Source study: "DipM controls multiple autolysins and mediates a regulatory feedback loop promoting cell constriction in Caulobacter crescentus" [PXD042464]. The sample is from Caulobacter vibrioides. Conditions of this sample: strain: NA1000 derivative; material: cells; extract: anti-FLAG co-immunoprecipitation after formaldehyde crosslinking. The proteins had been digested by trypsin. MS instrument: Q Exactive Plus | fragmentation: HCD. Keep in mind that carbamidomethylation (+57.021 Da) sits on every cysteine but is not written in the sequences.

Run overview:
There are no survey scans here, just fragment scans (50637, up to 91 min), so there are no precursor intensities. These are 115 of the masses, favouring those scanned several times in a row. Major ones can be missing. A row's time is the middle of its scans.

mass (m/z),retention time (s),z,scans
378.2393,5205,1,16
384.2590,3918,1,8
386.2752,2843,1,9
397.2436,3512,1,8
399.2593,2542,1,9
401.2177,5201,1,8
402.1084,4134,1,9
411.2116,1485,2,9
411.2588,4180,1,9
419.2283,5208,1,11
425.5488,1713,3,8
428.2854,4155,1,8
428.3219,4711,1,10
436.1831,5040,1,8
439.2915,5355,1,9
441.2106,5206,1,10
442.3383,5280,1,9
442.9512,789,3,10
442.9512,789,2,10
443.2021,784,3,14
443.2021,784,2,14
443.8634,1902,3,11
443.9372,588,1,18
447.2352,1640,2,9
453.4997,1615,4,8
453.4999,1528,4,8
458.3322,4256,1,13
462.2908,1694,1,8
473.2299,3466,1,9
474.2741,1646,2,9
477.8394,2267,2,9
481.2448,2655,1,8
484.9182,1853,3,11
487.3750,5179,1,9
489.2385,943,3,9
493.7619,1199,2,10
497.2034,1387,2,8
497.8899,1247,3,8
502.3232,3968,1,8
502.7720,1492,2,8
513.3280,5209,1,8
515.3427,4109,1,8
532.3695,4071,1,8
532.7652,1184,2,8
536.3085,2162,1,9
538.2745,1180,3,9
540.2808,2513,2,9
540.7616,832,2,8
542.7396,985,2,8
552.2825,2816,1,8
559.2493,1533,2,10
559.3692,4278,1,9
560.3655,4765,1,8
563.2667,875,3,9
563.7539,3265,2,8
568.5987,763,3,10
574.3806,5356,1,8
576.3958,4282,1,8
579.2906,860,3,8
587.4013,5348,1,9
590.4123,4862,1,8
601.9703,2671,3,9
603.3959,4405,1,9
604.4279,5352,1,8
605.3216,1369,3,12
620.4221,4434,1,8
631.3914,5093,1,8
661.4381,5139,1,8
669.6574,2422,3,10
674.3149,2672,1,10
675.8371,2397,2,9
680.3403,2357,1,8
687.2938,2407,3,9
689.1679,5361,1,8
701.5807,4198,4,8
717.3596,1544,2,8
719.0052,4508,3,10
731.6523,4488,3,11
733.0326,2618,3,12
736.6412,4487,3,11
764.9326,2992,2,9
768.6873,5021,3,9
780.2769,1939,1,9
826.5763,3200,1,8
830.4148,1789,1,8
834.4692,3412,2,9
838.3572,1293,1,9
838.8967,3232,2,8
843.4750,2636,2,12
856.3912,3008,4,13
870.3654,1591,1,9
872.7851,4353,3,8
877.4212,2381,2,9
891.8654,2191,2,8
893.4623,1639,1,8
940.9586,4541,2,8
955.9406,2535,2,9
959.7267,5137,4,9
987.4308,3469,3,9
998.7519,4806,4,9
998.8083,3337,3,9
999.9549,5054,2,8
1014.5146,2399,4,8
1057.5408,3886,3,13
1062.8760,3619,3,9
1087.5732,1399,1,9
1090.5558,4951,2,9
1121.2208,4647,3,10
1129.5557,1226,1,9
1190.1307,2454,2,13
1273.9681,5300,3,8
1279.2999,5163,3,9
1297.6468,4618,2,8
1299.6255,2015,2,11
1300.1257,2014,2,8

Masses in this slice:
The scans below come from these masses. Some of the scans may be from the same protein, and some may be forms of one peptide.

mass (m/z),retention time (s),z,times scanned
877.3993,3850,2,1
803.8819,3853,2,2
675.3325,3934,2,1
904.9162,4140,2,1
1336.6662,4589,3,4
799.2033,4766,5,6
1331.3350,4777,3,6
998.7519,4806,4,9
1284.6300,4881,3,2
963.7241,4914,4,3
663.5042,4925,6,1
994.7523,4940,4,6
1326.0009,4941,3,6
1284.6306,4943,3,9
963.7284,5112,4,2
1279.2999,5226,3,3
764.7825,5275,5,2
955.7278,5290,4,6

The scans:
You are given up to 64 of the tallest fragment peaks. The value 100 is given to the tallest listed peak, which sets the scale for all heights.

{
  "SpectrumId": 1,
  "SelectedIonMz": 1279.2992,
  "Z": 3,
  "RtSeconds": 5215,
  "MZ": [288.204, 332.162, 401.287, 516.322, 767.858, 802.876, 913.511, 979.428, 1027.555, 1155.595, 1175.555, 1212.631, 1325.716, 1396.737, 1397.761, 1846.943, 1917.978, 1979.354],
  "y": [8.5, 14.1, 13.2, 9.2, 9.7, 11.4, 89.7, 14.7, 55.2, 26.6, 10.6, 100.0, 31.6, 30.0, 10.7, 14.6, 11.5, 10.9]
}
Labelled peaks: y2 at 288.204, y3 at 401.287, y4 at 516.322, y8 at 913.511, y9 at 1027.555, y10 at 1155.595, y11 at 1212.631, y12 at 1325.716, y13 at 1396.737, b3 at 332.162, b9 at 979.428, b11 at 1175.555
Peptide call: M(ox)IAWFGGAEPVTAEGAMALASAYQAIGQNPQATDLIR, 0.90
Protein: Soluble lytic murein transglycosylase SdpA (sdpA, A0A0H3C7P1)

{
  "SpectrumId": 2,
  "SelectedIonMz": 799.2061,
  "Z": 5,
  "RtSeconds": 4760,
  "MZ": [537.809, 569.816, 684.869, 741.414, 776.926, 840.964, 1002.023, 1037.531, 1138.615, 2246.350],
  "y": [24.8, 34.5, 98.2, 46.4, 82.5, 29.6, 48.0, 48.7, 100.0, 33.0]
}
Labelled peaks: y12(2+) at 684.869, y13(2+) at 741.414, y14(2+) at 776.926, y15(2+) at 840.964
Peptide call: MIAWFGGAEPVTAEGAM(ox)ALASAYQAIGQNPQATDLIRR, 0.40; alternatively M(ox)IAWFGGAEPVTAEGAMALASAYQAIGQNPQATDLIRR, 0.20; alternatively anything else, 0.40
The peaks do not settle the modification site.
Protein: Soluble lytic murein transglycosylase SdpA (sdpA, A0A0H3C7P1), if the peptide is right

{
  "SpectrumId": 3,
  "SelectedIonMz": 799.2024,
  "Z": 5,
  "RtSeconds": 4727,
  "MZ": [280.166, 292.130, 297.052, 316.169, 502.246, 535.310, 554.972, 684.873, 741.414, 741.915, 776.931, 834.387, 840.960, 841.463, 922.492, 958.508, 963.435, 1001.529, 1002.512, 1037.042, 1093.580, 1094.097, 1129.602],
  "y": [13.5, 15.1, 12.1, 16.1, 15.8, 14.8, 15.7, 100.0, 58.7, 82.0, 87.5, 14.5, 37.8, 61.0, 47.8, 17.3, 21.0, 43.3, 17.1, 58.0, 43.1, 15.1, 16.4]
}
Labelled peaks: y9(2+) at 535.310, y12(2+) at 684.873, y13(2+) at 741.414, y14(2+) at 776.931, y15(2+) at 840.960, y16(2+) at 922.492, y18(2+) at 1001.529, y19(2+) at 1037.042, y20(2+) at 1093.580, b3 at 316.169, b4 at 502.246, b8 at 834.387, b9 at 963.435, internal YQ at 292.130, y13(2+) iso1 at 741.915, y15(2+) iso1 at 841.463
Peptide call: MIAWFGGAEPVTAEGAM(ox)ALASAYQAIGQNPQATDLIRR, 0.90
Protein: Soluble lytic murein transglycosylase SdpA (sdpA, A0A0H3C7P1)

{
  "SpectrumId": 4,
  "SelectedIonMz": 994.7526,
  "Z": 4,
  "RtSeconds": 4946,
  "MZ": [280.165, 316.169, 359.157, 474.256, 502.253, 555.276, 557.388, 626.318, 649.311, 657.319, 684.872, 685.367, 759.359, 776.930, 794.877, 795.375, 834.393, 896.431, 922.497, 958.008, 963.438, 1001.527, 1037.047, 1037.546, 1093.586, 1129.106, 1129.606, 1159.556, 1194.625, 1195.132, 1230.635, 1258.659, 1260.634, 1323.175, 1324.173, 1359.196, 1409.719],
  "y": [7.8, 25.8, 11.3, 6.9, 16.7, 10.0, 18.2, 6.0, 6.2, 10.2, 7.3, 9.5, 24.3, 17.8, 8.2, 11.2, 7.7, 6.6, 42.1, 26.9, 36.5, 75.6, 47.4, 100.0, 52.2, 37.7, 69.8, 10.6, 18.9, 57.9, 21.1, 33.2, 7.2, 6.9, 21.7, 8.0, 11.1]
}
Compared with scan 3, the neutral mass is about 15.99 Da lighter. Recurring here: scan 3's b8, b9, y12(2+), y14(2+), y16(2+), y18(2+), y19(2+) and y20(2+).
Labelled peaks: y4 at 557.388, y12(2+) at 684.872, y14(2+) at 776.930, y16(2+) at 922.497, y17(2+) at 958.008, y18(2+) at 1001.527, y19(2+) at 1037.047, y20(2+) at 1093.586, y21(2+) at 1129.106, y22(2+) at 1194.625, y24(2+) at 1258.659, y25(2+) at 1323.175, b3 at 316.169, b4 at 502.253, b5 at 649.311, b8 at 834.393, b9 at 963.438, b11 at 1159.556, a4 at 474.256, internal TAEG at 359.157, internal PVTAEG at 555.276, internal PQATDL at 626.318, y19(2+) iso1 at 1037.546, y21(2+) iso1 at 1129.606
Peptide call: MIAWFGGAEPVTAEGAMALASAYQAIGQNPQATDLIRR, 0.90
Protein: Soluble lytic murein transglycosylase SdpA (sdpA, A0A0H3C7P1)

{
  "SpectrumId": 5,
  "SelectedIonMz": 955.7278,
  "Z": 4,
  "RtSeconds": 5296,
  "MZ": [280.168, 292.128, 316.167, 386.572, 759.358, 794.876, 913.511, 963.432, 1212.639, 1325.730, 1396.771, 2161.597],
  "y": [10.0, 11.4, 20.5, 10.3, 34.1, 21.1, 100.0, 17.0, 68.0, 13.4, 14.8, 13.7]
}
Relative to scan 1, the neutral mass is about 15.99 Da lighter. Recurring here: that scan's y8, y11 and y12. Moved by the same mass: scan 1's b3 to 316.167, b9 to 963.432.
Labelled peaks: y8 at 913.511, y11 at 1212.639, y12 at 1325.730, y13 at 1396.771, b3 at 316.167, b9 at 963.432, internal YQ at 292.128
Peptide call: MIAWFGGAEPVTAEGAMALASAYQAIGQNPQATDLIR, 0.60; alternatively anything else, 0.40
Protein: Soluble lytic murein transglycosylase SdpA (sdpA, A0A0H3C7P1), if the peptide is right

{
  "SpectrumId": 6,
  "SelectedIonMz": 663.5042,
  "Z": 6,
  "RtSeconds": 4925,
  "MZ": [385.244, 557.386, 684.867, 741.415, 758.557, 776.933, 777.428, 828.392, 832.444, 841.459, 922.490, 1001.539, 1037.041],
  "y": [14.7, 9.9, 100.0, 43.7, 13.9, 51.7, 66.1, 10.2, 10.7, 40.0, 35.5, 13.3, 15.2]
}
Same neutral mass as scan 4, in a different charge state and at about the same time. Recurring here: that scan's y4, y12(2+), y14(2+), y16(2+), y18(2+) and y19(2+).
Labelled peaks: y4 at 557.386, y12(2+) at 684.867, y13(2+) at 741.415, y14(2+) at 776.933, y16(2+) at 922.490, y18(2+) at 1001.539, y19(2+) at 1037.041, y15-17(2+) at 832.444, y14(2+) iso1 at 777.428
Peptide call: MIAWFGGAEPVTAEGAMALASAYQAIGQNPQATDLIRR, 0.60; alternatively anything else, 0.40
Protein: Soluble lytic murein transglycosylase SdpA (sdpA, A0A0H3C7P1), if the peptide is right

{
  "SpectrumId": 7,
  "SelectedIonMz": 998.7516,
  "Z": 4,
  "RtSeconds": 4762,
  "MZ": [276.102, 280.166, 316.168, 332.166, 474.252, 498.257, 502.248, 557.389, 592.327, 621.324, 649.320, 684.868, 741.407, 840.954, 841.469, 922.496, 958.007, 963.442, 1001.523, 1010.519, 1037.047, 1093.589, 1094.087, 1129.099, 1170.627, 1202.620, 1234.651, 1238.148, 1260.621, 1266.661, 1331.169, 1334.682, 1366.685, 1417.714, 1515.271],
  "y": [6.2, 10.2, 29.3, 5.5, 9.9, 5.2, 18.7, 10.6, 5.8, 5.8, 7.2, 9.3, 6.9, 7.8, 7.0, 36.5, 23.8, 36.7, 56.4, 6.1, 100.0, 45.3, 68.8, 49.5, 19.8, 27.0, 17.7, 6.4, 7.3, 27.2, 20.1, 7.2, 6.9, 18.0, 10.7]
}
The same neutral mass as scan 3, at another charge. Recurring here: scan 3's b9, y12(2+), y13(2+), y15(2+), y16(2+), y18(2+), y19(2+) and y20(2+).
Labelled peaks: y4 at 557.389, y10(2+) at 592.327, y12(2+) at 684.868, y13(2+) at 741.407, y15(2+) at 840.954, y16(2+) at 922.496, y17(2+) at 958.007, y18(2+) at 1001.523, y19(2+) at 1037.047, y20(2+) at 1093.589, y21(2+) at 1129.099, y22(2+) at 1202.620, y23(2+) at 1238.148, y24(2+) at 1266.661, y25(2+) at 1331.169, y26(2+) at 1366.685, y29(2+) at 1515.271, y29(3+) at 1010.519, b3 at 316.168, b4 at 502.248, b5 at 649.320, b9 at 963.442, b12 at 1260.621, y22-64(2+) at 1170.627, y24-64(2+) at 1234.651, y26-64(2+) at 1334.682, a4 at 474.252, a5 at 621.324, internal GAM(ox) at 276.102, internal M(ox)AL at 332.166, internal PVTAE at 498.257, y20(2+) iso1 at 1094.087
Peptide call: MIAWFGGAEPVTAEGAM(ox)ALASAYQAIGQNPQATDLIRR, 0.99
Protein: Soluble lytic murein transglycosylase SdpA (sdpA, A0A0H3C7P1)

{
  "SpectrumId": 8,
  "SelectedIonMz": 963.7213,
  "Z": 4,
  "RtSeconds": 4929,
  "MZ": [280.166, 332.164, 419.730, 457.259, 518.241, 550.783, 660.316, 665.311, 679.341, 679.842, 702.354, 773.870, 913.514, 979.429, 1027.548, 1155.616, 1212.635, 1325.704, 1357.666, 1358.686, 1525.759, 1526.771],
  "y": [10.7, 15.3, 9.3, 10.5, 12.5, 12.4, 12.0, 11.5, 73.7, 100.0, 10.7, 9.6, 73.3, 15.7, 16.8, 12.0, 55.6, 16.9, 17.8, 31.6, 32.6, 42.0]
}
Relative to scan 1, this peptide measures about 15.98 Da heavier. Recurring here: scan 1's b3, b9, y8, y9, y10, y11 and y12.
Labelled peaks: y8 at 913.514, y8(2+) at 457.259, y9 at 1027.548, y10 at 1155.616, y11 at 1212.635, y12 at 1325.704, b3 at 332.164, b4 at 518.241, b5 at 665.311, b9 at 979.429
Peptide call: M(ox)IAWFGGAEPVTAEGAM(ox)ALASAYQAIGQNPQATDLIR, 0.90
Protein: Soluble lytic murein transglycosylase SdpA (sdpA, A0A0H3C7P1)

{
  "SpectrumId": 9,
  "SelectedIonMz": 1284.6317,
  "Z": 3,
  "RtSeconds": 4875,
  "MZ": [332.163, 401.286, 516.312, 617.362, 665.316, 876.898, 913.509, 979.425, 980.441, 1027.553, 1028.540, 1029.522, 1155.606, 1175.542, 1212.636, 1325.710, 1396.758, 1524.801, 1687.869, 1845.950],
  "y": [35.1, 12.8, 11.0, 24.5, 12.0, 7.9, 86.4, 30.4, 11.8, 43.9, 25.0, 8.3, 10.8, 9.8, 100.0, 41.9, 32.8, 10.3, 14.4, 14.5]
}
The same neutral mass as scan 8, at another charge. Shared peaks include that scan's b3, b5, b9, y8, y9, y10, y11 and y12.
Labelled peaks: y3 at 401.286, y4 at 516.312, y5 at 617.362, y8 at 913.509, y9 at 1027.553, y10 at 1155.606, y11 at 1212.636, y12 at 1325.710, y13 at 1396.758, y14 at 1524.801, y15 at 1687.869, y17 at 1845.950, b3 at 332.163, b5 at 665.316, b9 at 979.425, b11 at 1175.542
Peptide call: M(ox)IAWFGGAEPVTAEGAM(ox)ALASAYQAIGQNPQATDLIR, 0.90
Protein: Soluble lytic murein transglycosylase SdpA (sdpA, A0A0H3C7P1)

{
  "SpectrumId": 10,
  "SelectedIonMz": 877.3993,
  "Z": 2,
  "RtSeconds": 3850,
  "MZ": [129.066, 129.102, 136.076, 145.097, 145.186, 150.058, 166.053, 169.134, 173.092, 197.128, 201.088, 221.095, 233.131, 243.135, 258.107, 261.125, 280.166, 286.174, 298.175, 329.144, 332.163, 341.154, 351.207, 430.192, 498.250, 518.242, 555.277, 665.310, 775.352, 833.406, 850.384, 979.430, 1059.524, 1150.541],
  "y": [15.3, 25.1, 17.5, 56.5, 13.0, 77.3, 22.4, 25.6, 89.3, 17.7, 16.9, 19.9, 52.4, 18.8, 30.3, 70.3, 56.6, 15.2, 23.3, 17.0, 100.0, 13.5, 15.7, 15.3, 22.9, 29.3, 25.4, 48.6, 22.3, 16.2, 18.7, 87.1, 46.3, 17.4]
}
Relative to scan 8, the neutral mass is about 2098.07 Da lighter. Recurring here: scan 8's b3, b4, b5 and b9.
Labelled peaks: y1 at 150.058, y2 at 221.095, b2 at 261.125, b3 at 332.163, b4 at 518.242, b5 at 665.310, b8 at 850.384, b9 at 979.430, b2-64 at 197.128, a2 at 233.131, internal GA at 129.066, internal TA-28 at 145.097, internal TA at 173.092, internal AE at 201.088, internal GAE at 258.107, internal PVT-18 at 280.166, internal PVT at 298.175, internal AEGA at 329.144, internal PVTAEG at 555.277
Peptide call: M(ox)IAWFGGAEPVTAEGAM, 0.99
Protein: Soluble lytic murein transglycosylase SdpA (sdpA, A0A0H3C7P1)

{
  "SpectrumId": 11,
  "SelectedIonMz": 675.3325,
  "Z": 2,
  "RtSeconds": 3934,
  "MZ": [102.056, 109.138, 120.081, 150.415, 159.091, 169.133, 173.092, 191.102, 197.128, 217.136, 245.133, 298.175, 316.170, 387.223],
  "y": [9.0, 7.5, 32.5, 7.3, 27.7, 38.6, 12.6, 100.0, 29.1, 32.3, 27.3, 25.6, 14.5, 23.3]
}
Labelled peaks: y2 at 191.102, y4 at 387.223, b2 at 245.133, b3 at 316.170, y2-18 at 173.092, a2 at 217.136, internal PV-28 at 169.133, internal PV at 197.128, internal PVT at 298.175, Imm-E at 102.056, Imm-F at 120.081, Imm-W at 159.091
Peptide call: MIAWFGGAEPVTA, 0.85; alternatively anything else, 0.15
Protein: Soluble lytic murein transglycosylase SdpA (sdpA, A0A0H3C7P1)

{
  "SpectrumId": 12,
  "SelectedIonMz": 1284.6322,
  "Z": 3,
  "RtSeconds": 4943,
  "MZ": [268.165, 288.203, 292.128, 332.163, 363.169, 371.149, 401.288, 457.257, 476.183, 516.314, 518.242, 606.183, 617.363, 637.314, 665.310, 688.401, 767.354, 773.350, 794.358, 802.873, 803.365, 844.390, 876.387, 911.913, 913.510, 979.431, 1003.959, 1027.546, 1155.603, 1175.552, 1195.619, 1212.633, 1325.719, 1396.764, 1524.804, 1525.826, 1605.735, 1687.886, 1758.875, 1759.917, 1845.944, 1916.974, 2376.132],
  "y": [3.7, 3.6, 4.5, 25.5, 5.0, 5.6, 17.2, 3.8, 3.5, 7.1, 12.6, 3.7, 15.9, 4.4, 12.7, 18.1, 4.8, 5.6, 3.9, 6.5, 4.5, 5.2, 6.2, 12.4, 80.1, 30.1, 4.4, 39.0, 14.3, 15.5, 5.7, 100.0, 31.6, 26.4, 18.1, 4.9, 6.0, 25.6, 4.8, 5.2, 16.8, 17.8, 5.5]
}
Same precursor as scan 9. The peaks in common include that scan's y9, y10, y11, y12, y13, y14, y15 and y17.
Labelled peaks: y2 at 288.203, y3 at 401.288, y4 at 516.314, y5 at 617.363, y6 at 688.401, y8 at 913.510, y8(2+) at 457.257, y9 at 1027.546, y10 at 1155.603, y11 at 1212.633, y12 at 1325.719, y13 at 1396.764, y14 at 1524.804, y15 at 1687.886, y17 at 1845.944, y18 at 1916.974, b3 at 332.163, b4 at 518.242, b5 at 665.310, b9 at 979.431, b11 at 1175.552, y11-17 at 1195.619, b3-64 at 268.165, a5 at 637.314, internal YQ at 292.128, internal AYQ at 363.169
Peptide call: M(ox)IAWFGGAEPVTAEGAM(ox)ALASAYQAIGQNPQATDLIR, 0.99
Protein: Soluble lytic murein transglycosylase SdpA (sdpA, A0A0H3C7P1)

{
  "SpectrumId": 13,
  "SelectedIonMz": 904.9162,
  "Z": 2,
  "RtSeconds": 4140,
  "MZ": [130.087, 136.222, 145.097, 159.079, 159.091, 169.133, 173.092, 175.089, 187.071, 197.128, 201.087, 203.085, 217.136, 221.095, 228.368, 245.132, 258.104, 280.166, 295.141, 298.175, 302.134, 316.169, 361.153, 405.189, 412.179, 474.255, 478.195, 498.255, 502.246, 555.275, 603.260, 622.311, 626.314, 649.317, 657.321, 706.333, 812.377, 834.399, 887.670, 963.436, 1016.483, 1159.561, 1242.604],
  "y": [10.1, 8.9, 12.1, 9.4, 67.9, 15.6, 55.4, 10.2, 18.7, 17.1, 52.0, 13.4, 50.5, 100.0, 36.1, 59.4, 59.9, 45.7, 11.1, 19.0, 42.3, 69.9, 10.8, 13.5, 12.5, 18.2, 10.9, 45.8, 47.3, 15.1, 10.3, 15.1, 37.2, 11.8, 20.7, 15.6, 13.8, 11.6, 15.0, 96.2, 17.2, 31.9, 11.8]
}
Against scan 4, this peptide measures about 2167.16 Da lighter. Recurring here: that scan's b3, b4, b5, b8, b9 and b11.
Labelled peaks: y2 at 221.095, y5 at 478.195, b2 at 245.132, b3 at 316.169, b4 at 502.246, b5 at 649.317, b6 at 706.333, b8 at 834.399, b9 at 963.436, b11 at 1159.561, y2-18 at 203.085, b12-18 at 1242.604, a2 at 217.136, a4 at 474.255, internal TA-28 at 145.097, internal PV-28 at 169.133, internal TA at 173.092, internal EG at 187.071, internal PV at 197.128, internal AE at 201.087, internal PVT-18 at 280.166, internal PVT at 298.175, internal TAE at 302.134, internal AWF at 405.189, internal PVTAE at 498.255, internal PVTAEG at 555.275, Imm-W at 159.091
Peptide call: MIAWFGGAEPVTAEGAMA, 0.90
Protein: Soluble lytic murein transglycosylase SdpA (sdpA, A0A0H3C7P1)

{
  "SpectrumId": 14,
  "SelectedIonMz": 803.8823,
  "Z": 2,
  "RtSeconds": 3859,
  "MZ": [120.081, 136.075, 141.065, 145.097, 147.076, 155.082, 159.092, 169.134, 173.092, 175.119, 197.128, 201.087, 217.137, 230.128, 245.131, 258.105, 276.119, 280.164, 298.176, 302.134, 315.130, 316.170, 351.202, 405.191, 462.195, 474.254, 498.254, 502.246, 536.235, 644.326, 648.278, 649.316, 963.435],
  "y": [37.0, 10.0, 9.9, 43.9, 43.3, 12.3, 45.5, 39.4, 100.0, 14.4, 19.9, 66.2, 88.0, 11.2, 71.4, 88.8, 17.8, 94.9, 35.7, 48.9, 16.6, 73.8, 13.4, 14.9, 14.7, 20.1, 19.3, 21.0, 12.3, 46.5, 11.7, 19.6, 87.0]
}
Against scan 13, the neutral mass is about 202.07 Da lighter. The peaks in common include that scan's b2, b3, b4, b5 and b9. Moved by the same mass: that scan's y5 to 276.119 (y3 here).
Labelled peaks: y2 at 147.076, y3 at 276.119, y7 at 644.326, b2 at 245.131, b3 at 316.170, b4 at 502.246, b5 at 649.316, b9 at 963.435, y3-18 at 258.105, a2 at 217.137, a4 at 474.254, internal TA-28 at 145.097, internal TA-18 at 155.082, internal PV-28 at 169.134, internal TA at 173.092, internal PV at 197.128, internal AE at 201.087, internal PVT-18 at 280.164, internal PVT at 298.176, internal TAE at 302.134, internal GGAE at 315.130, internal AWF at 405.191, internal PVTAE at 498.254, Imm-F at 120.081, Imm-W at 159.092
Peptide call: MIAWFGGAEPVTAEGA, 0.90
Protein: Soluble lytic murein transglycosylase SdpA (sdpA, A0A0H3C7P1)

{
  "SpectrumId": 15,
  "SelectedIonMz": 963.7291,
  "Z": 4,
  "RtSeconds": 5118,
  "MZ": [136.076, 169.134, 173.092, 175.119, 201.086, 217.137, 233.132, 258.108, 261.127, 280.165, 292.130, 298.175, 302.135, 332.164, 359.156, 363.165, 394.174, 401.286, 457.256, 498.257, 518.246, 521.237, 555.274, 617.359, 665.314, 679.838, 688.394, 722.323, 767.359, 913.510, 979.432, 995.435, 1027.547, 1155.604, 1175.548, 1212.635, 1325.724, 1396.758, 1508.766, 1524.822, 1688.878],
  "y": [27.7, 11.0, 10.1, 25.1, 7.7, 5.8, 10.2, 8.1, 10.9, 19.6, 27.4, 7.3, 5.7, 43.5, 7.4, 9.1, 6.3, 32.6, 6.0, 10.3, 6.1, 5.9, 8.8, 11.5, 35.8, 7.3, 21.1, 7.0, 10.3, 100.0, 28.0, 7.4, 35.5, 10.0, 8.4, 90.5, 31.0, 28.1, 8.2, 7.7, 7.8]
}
Same neutral mass as scan 12, in a different charge state, but 3 min later. Recurring here: that scan's y8, y8(2+), y9, y10, y11, y12, y13 and y14.
Labelled peaks: y1 at 175.119, y3 at 401.286, y5 at 617.359, y6 at 688.394, y8 at 913.510, y8(2+) at 457.256, y9 at 1027.547, y10 at 1155.604, y11 at 1212.635, y12 at 1325.724, y13 at 1396.758, y14 at 1524.822, b2 at 261.127, b3 at 332.164, b4 at 518.246, b5 at 665.314, b6 at 722.323, b9 at 979.432, b11 at 1175.548, a2 at 233.132, internal TA at 173.092, internal AE at 201.086, internal GAE at 258.108, internal PVT-18 at 280.165, internal YQ at 292.130, internal PVT at 298.175, internal TAE at 302.135, internal TAEG at 359.156, internal AYQ at 363.165, internal PVTAE at 498.257, internal PVTAEG at 555.274, Imm-Y at 136.076
Peptide call: M(ox)IAWFGGAEPVTAEGAM(ox)ALASAYQAIGQNPQATDLIR, 0.90
Protein: Soluble lytic murein transglycosylase SdpA (sdpA, A0A0H3C7P1)

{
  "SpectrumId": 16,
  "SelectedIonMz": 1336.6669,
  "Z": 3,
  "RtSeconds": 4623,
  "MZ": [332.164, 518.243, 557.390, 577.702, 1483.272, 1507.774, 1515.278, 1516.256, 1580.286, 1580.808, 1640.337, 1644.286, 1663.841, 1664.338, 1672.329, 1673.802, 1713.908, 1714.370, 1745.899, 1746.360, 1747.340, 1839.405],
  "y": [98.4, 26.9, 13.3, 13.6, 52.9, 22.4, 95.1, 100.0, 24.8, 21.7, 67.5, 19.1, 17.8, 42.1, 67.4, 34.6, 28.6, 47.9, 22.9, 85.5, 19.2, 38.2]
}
Compared with scan 7, the neutral mass is about 16.00 Da heavier. Recurring here: scan 7's y4 and y29(2+). Moved by the same mass: scan 7's b3 to 332.164, b4 to 518.243.
Labelled peaks: y4 at 557.390, y29(2+) at 1515.278, y33(2+) at 1672.329, y34(2+) at 1745.899, b3 at 332.164, b4 at 518.243, y29-64(2+) at 1483.272, y33-64(2+) at 1640.337, y33-17(2+) at 1663.841, y33-17(2+) iso1 at 1664.338
Peptide call: M(ox)IAWFGGAEPVTAEGAM(ox)ALASAYQAIGQNPQATDLIRR, 0.60; alternatively anything else, 0.40
Protein: Soluble lytic murein transglycosylase SdpA (sdpA, A0A0H3C7P1), if the peptide is right

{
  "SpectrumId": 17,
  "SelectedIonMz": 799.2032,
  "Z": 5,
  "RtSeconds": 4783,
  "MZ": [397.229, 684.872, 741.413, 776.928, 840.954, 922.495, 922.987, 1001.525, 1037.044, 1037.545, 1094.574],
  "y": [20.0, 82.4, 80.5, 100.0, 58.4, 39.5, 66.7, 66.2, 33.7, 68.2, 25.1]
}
Labelled peaks: y12(2+) at 684.872, y13(2+) at 741.413, y14(2+) at 776.928, y15(2+) at 840.954, y16(2+) at 922.495, y18(2+) at 1001.525, y19(2+) at 1037.044, y19(2+) iso1 at 1037.545
Peptide call: MIAWFGGAEPVTAEGAM(ox)ALASAYQAIGQNPQATDLIRR, 0.40; alternatively M(ox)IAWFGGAEPVTAEGAMALASAYQAIGQNPQATDLIRR, 0.20; alternatively anything else, 0.40
The peaks do not settle the modification site.
Protein: Soluble lytic murein transglycosylase SdpA (sdpA, A0A0H3C7P1), if the peptide is right

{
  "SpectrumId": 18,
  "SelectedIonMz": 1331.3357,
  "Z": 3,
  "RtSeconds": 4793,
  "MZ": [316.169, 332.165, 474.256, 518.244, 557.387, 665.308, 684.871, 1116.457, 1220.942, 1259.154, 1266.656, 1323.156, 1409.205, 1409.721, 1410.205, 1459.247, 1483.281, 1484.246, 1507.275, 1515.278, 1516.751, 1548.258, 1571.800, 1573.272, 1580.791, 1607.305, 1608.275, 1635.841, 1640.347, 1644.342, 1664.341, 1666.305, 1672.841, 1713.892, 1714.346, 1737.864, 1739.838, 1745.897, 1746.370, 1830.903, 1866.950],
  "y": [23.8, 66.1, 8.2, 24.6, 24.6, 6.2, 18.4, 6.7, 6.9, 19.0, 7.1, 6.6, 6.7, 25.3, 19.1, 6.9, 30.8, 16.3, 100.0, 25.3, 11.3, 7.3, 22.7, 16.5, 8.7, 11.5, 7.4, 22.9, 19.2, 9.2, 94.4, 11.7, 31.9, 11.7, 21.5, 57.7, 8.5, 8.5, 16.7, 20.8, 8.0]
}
Compared with scan 4, this peptide measures about 16.00 Da heavier. The peaks in common include that scan's y4, y12(2+) and y25(2+). Moved by the same mass: that scan's b3 to 332.165, b4 to 518.244, b5 to 665.308.
Labelled peaks: y4 at 557.387, y12(2+) at 684.871, y25(2+) at 1323.156, y27(2+) at 1409.205, y29(2+) at 1507.275, y30(2+) at 1571.800, y31(2+) at 1607.305, y32(2+) at 1635.841, y33(2+) at 1664.341, y34(2+) at 1737.864, y35(2+) at 1830.903, y35(3+) at 1220.942, b3 at 332.165, b4 at 518.244, b5 at 665.308, internal MAL at 316.169
Peptide call: M(ox)IAWFGGAEPVTAEGAMALASAYQAIGQNPQATDLIRR, 0.90
Protein: Soluble lytic murein transglycosylase SdpA (sdpA, A0A0H3C7P1)

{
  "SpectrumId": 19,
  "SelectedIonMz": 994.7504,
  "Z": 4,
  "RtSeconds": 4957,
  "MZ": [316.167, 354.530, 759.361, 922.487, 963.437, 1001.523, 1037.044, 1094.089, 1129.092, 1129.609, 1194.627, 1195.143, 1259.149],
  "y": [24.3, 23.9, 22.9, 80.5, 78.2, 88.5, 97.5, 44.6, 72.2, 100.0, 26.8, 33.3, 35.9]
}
The same precursor as scan 4 and at about the same time. Recurring here: that scan's b3, b9, y16(2+), y18(2+), y19(2+), y21(2+) and y22(2+).
Labelled peaks: y16(2+) at 922.487, y18(2+) at 1001.523, y19(2+) at 1037.044, y21(2+) at 1129.092, y22(2+) at 1194.627, b3 at 316.167, b9 at 963.437
Peptide call: MIAWFGGAEPVTAEGAMALASAYQAIGQNPQATDLIRR, 0.60; alternatively anything else, 0.40
Protein: Soluble lytic murein transglycosylase SdpA (sdpA, A0A0H3C7P1), if the peptide is right

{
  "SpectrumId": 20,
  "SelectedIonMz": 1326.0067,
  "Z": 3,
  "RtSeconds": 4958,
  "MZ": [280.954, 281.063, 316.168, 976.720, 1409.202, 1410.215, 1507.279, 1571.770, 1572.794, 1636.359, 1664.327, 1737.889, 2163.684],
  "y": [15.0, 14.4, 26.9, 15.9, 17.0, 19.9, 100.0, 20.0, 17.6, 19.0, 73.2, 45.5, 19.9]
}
Relative to scan 18, the neutral mass is about 15.99 Da lighter. Shared peaks include that scan's y27(2+), y29(2+), y30(2+), y33(2+) and y34(2+).
Labelled peaks: y27(2+) at 1409.202, y29(2+) at 1507.279, y30(2+) at 1571.770, y33(2+) at 1664.327, y34(2+) at 1737.889, b3 at 316.168
Peptide call: MIAWFGGAEPVTAEGAMALASAYQAIGQNPQATDLIRR, 0.60; alternatively anything else, 0.40
Protein: Soluble lytic murein transglycosylase SdpA (sdpA, A0A0H3C7P1), if the peptide is right

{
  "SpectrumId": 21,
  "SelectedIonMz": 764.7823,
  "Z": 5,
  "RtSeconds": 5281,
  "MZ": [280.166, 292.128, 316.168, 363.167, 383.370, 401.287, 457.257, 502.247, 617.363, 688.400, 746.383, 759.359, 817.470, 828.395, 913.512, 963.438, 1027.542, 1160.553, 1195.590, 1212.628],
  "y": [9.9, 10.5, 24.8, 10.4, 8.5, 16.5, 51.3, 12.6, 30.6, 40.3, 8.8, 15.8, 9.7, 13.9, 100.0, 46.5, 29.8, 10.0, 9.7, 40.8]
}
Against scan 1, the neutral mass is about 16.00 Da lighter. Recurring here: that scan's y3, y8, y9 and y11. Moved by the same mass: scan 1's b3 to 316.168, b9 to 963.438.
Labelled peaks: y3 at 401.287, y5 at 617.363, y6 at 688.400, y8 at 913.512, y8(2+) at 457.257, y9 at 1027.542, y11 at 1212.628, b3 at 316.168, b4 at 502.247, b9 at 963.438, y11-17 at 1195.590, internal YQ at 292.128, internal AYQ at 363.167
Peptide call: MIAWFGGAEPVTAEGAMALASAYQAIGQNPQATDLIR, 0.90
Protein: Soluble lytic murein transglycosylase SdpA (sdpA, A0A0H3C7P1)

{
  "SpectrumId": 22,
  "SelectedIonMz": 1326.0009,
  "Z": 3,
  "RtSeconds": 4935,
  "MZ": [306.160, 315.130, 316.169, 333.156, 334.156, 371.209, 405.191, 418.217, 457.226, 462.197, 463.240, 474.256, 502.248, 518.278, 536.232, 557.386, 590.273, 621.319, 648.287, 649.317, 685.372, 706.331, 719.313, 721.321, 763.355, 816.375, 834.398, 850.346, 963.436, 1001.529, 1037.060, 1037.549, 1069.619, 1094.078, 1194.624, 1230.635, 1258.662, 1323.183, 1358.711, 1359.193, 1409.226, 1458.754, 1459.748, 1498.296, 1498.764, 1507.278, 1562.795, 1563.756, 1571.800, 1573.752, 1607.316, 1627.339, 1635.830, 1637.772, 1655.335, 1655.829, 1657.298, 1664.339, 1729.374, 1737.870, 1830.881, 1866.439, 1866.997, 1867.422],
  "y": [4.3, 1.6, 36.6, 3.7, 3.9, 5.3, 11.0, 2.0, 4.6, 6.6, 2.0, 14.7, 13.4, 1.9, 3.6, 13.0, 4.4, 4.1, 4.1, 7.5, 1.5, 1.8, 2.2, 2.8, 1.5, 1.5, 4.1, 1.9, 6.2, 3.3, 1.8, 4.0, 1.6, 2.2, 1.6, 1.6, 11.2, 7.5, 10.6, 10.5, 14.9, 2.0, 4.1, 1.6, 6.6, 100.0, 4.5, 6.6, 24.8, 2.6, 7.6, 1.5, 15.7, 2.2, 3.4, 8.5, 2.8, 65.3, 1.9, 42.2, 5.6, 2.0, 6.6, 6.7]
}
The same neutral mass as scan 4, in a different charge state and at about the same time. Recurring here: scan 4's b8, b9, y4, y18(2+), y19(2+), y22(2+), y24(2+) and y25(2+).
Labelled peaks: y4 at 557.386, y9 at 1069.619, y18(2+) at 1001.529, y19(2+) at 1037.060, y22(2+) at 1194.624, y24(2+) at 1258.662, y25(2+) at 1323.183, y26(2+) at 1358.711, y27(2+) at 1409.226, y28(2+) at 1458.754, y29(2+) at 1507.278, y30(2+) at 1571.800, y31(2+) at 1607.316, y32(2+) at 1635.830, y33(2+) at 1664.339, y34(2+) at 1737.870, y36(2+) at 1866.439, b3 at 316.169, b4 at 502.248, b5 at 649.317, b6 at 706.331, b7 at 763.355, b8 at 834.398, b9 at 963.436, y29-18(2+) at 1498.296, y29-17(2+) at 1498.764, y30-18(2+) at 1562.795, y32-17(2+) at 1627.339, y33-18(2+) at 1655.335, y33-17(2+) at 1655.829, y34-17(2+) at 1729.374, b8-18 at 816.375, a4 at 474.256, a5 at 621.319, internal WF-28 at 306.160, internal GGAE at 315.130, internal FGGA at 333.156, internal WF at 334.156, internal IAW at 371.209, internal AWF at 405.191, internal IAWF at 518.278
Peptide call: MIAWFGGAEPVTAEGAMALASAYQAIGQNPQATDLIRR, 0.90
Protein: Soluble lytic murein transglycosylase SdpA (sdpA, A0A0H3C7P1)

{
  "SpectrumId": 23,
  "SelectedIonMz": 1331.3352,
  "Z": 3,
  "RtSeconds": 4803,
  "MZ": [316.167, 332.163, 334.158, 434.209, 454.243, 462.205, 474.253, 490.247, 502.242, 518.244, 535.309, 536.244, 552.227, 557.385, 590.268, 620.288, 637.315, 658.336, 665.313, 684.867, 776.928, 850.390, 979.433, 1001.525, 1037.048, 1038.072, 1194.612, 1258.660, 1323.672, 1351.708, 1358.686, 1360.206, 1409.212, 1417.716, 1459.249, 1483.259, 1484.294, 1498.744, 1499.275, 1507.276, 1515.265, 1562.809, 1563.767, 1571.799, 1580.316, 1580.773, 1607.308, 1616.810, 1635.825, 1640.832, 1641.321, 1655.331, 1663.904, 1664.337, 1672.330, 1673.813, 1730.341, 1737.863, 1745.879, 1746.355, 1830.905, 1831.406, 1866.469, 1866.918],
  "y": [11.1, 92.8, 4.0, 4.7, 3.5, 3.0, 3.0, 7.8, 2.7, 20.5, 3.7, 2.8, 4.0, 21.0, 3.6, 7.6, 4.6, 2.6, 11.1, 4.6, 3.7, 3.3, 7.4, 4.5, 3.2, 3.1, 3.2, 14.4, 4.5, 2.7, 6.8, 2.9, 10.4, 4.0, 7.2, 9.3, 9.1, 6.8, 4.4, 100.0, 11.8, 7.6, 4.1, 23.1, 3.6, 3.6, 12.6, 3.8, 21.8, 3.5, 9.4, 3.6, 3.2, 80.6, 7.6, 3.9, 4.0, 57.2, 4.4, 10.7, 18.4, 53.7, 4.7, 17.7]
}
Same precursor as scan 18 and at about the same time. Shared peaks include scan 18's y27(2+), y29(2+), y30(2+), y31(2+), y32(2+), y33(2+), y34(2+) and y35(2+).
Labelled peaks: y4 at 557.385, y9(2+) at 535.309, y12(2+) at 684.867, y14(2+) at 776.928, y18(2+) at 1001.525, y19(2+) at 1037.048, y22(2+) at 1194.612, y24(2+) at 1258.660, y26(2+) at 1358.686, y27(2+) at 1409.212, y29(2+) at 1507.276, y30(2+) at 1571.799, y31(2+) at 1607.308, y32(2+) at 1635.825, y33(2+) at 1664.337, y34(2+) at 1737.863, y35(2+) at 1830.905, b3 at 332.163, b4 at 518.244, b5 at 665.313, b8 at 850.390, b9 at 979.433, y12-17 at 1351.708, y15-17 at 1663.904, y29-17(2+) at 1498.744, y30-18(2+) at 1562.809, y33-18(2+) at 1655.331, b4-64 at 454.243, b6-64 at 658.336, a4 at 490.247, a5 at 637.315, internal MAL at 316.167, y35(2+) iso1 at 1831.406
Peptide call: M(ox)IAWFGGAEPVTAEGAMALASAYQAIGQNPQATDLIRR, 0.90
Protein: Soluble lytic murein transglycosylase SdpA (sdpA, A0A0H3C7P1)

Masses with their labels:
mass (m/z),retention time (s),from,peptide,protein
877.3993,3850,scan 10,M(ox)IAWFGGAEPVTAEGAM,sdpA
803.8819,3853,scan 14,MIAWFGGAEPVTAEGA,sdpA
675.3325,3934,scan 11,MIAWFGGAEPVTA,sdpA
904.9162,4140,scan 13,MIAWFGGAEPVTAEGAMA,sdpA
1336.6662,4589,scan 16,M(ox)IAWFGGAEPVTAEGAM(ox)ALASAYQAIGQNPQATDLIRR (uncertain),"sdpA, if the peptide is right"
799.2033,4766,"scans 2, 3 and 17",MIAWFGGAEPVTAEGAM(ox)ALASAYQAIGQNPQATDLIRR,sdpA
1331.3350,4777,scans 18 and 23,M(ox)IAWFGGAEPVTAEGAMALASAYQAIGQNPQATDLIRR,sdpA
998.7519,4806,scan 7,MIAWFGGAEPVTAEGAM(ox)ALASAYQAIGQNPQATDLIRR,sdpA
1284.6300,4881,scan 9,M(ox)IAWFGGAEPVTAEGAM(ox)ALASAYQAIGQNPQATDLIR,sdpA
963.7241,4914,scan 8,M(ox)IAWFGGAEPVTAEGAM(ox)ALASAYQAIGQNPQATDLIR,sdpA
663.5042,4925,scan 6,MIAWFGGAEPVTAEGAMALASAYQAIGQNPQATDLIRR (uncertain),"sdpA, if the peptide is right"
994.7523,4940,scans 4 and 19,MIAWFGGAEPVTAEGAMALASAYQAIGQNPQATDLIRR,sdpA
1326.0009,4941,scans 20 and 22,MIAWFGGAEPVTAEGAMALASAYQAIGQNPQATDLIRR,sdpA
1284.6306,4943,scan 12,M(ox)IAWFGGAEPVTAEGAM(ox)ALASAYQAIGQNPQATDLIR,sdpA
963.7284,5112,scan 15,M(ox)IAWFGGAEPVTAEGAM(ox)ALASAYQAIGQNPQATDLIR,sdpA
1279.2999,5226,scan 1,M(ox)IAWFGGAEPVTAEGAMALASAYQAIGQNPQATDLIR,sdpA
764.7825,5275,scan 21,MIAWFGGAEPVTAEGAMALASAYQAIGQNPQATDLIR,sdpA
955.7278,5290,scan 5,MIAWFGGAEPVTAEGAMALASAYQAIGQNPQATDLIR (uncertain),"sdpA, if the peptide is right"

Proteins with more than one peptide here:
- Scans 1, 3, 4, 7, 8, 9, 10, 11, 12, 13, 14, 15, 18, 21, 22 and 23: 6 peptides of Soluble lytic murein transglycosylase SdpA (sdpA, A0A0H3C7P1). These scans cover residues 141-178 of its 699 residues. Scans 2, 5, 6, 16, 17, 19 and 20 may belong here too.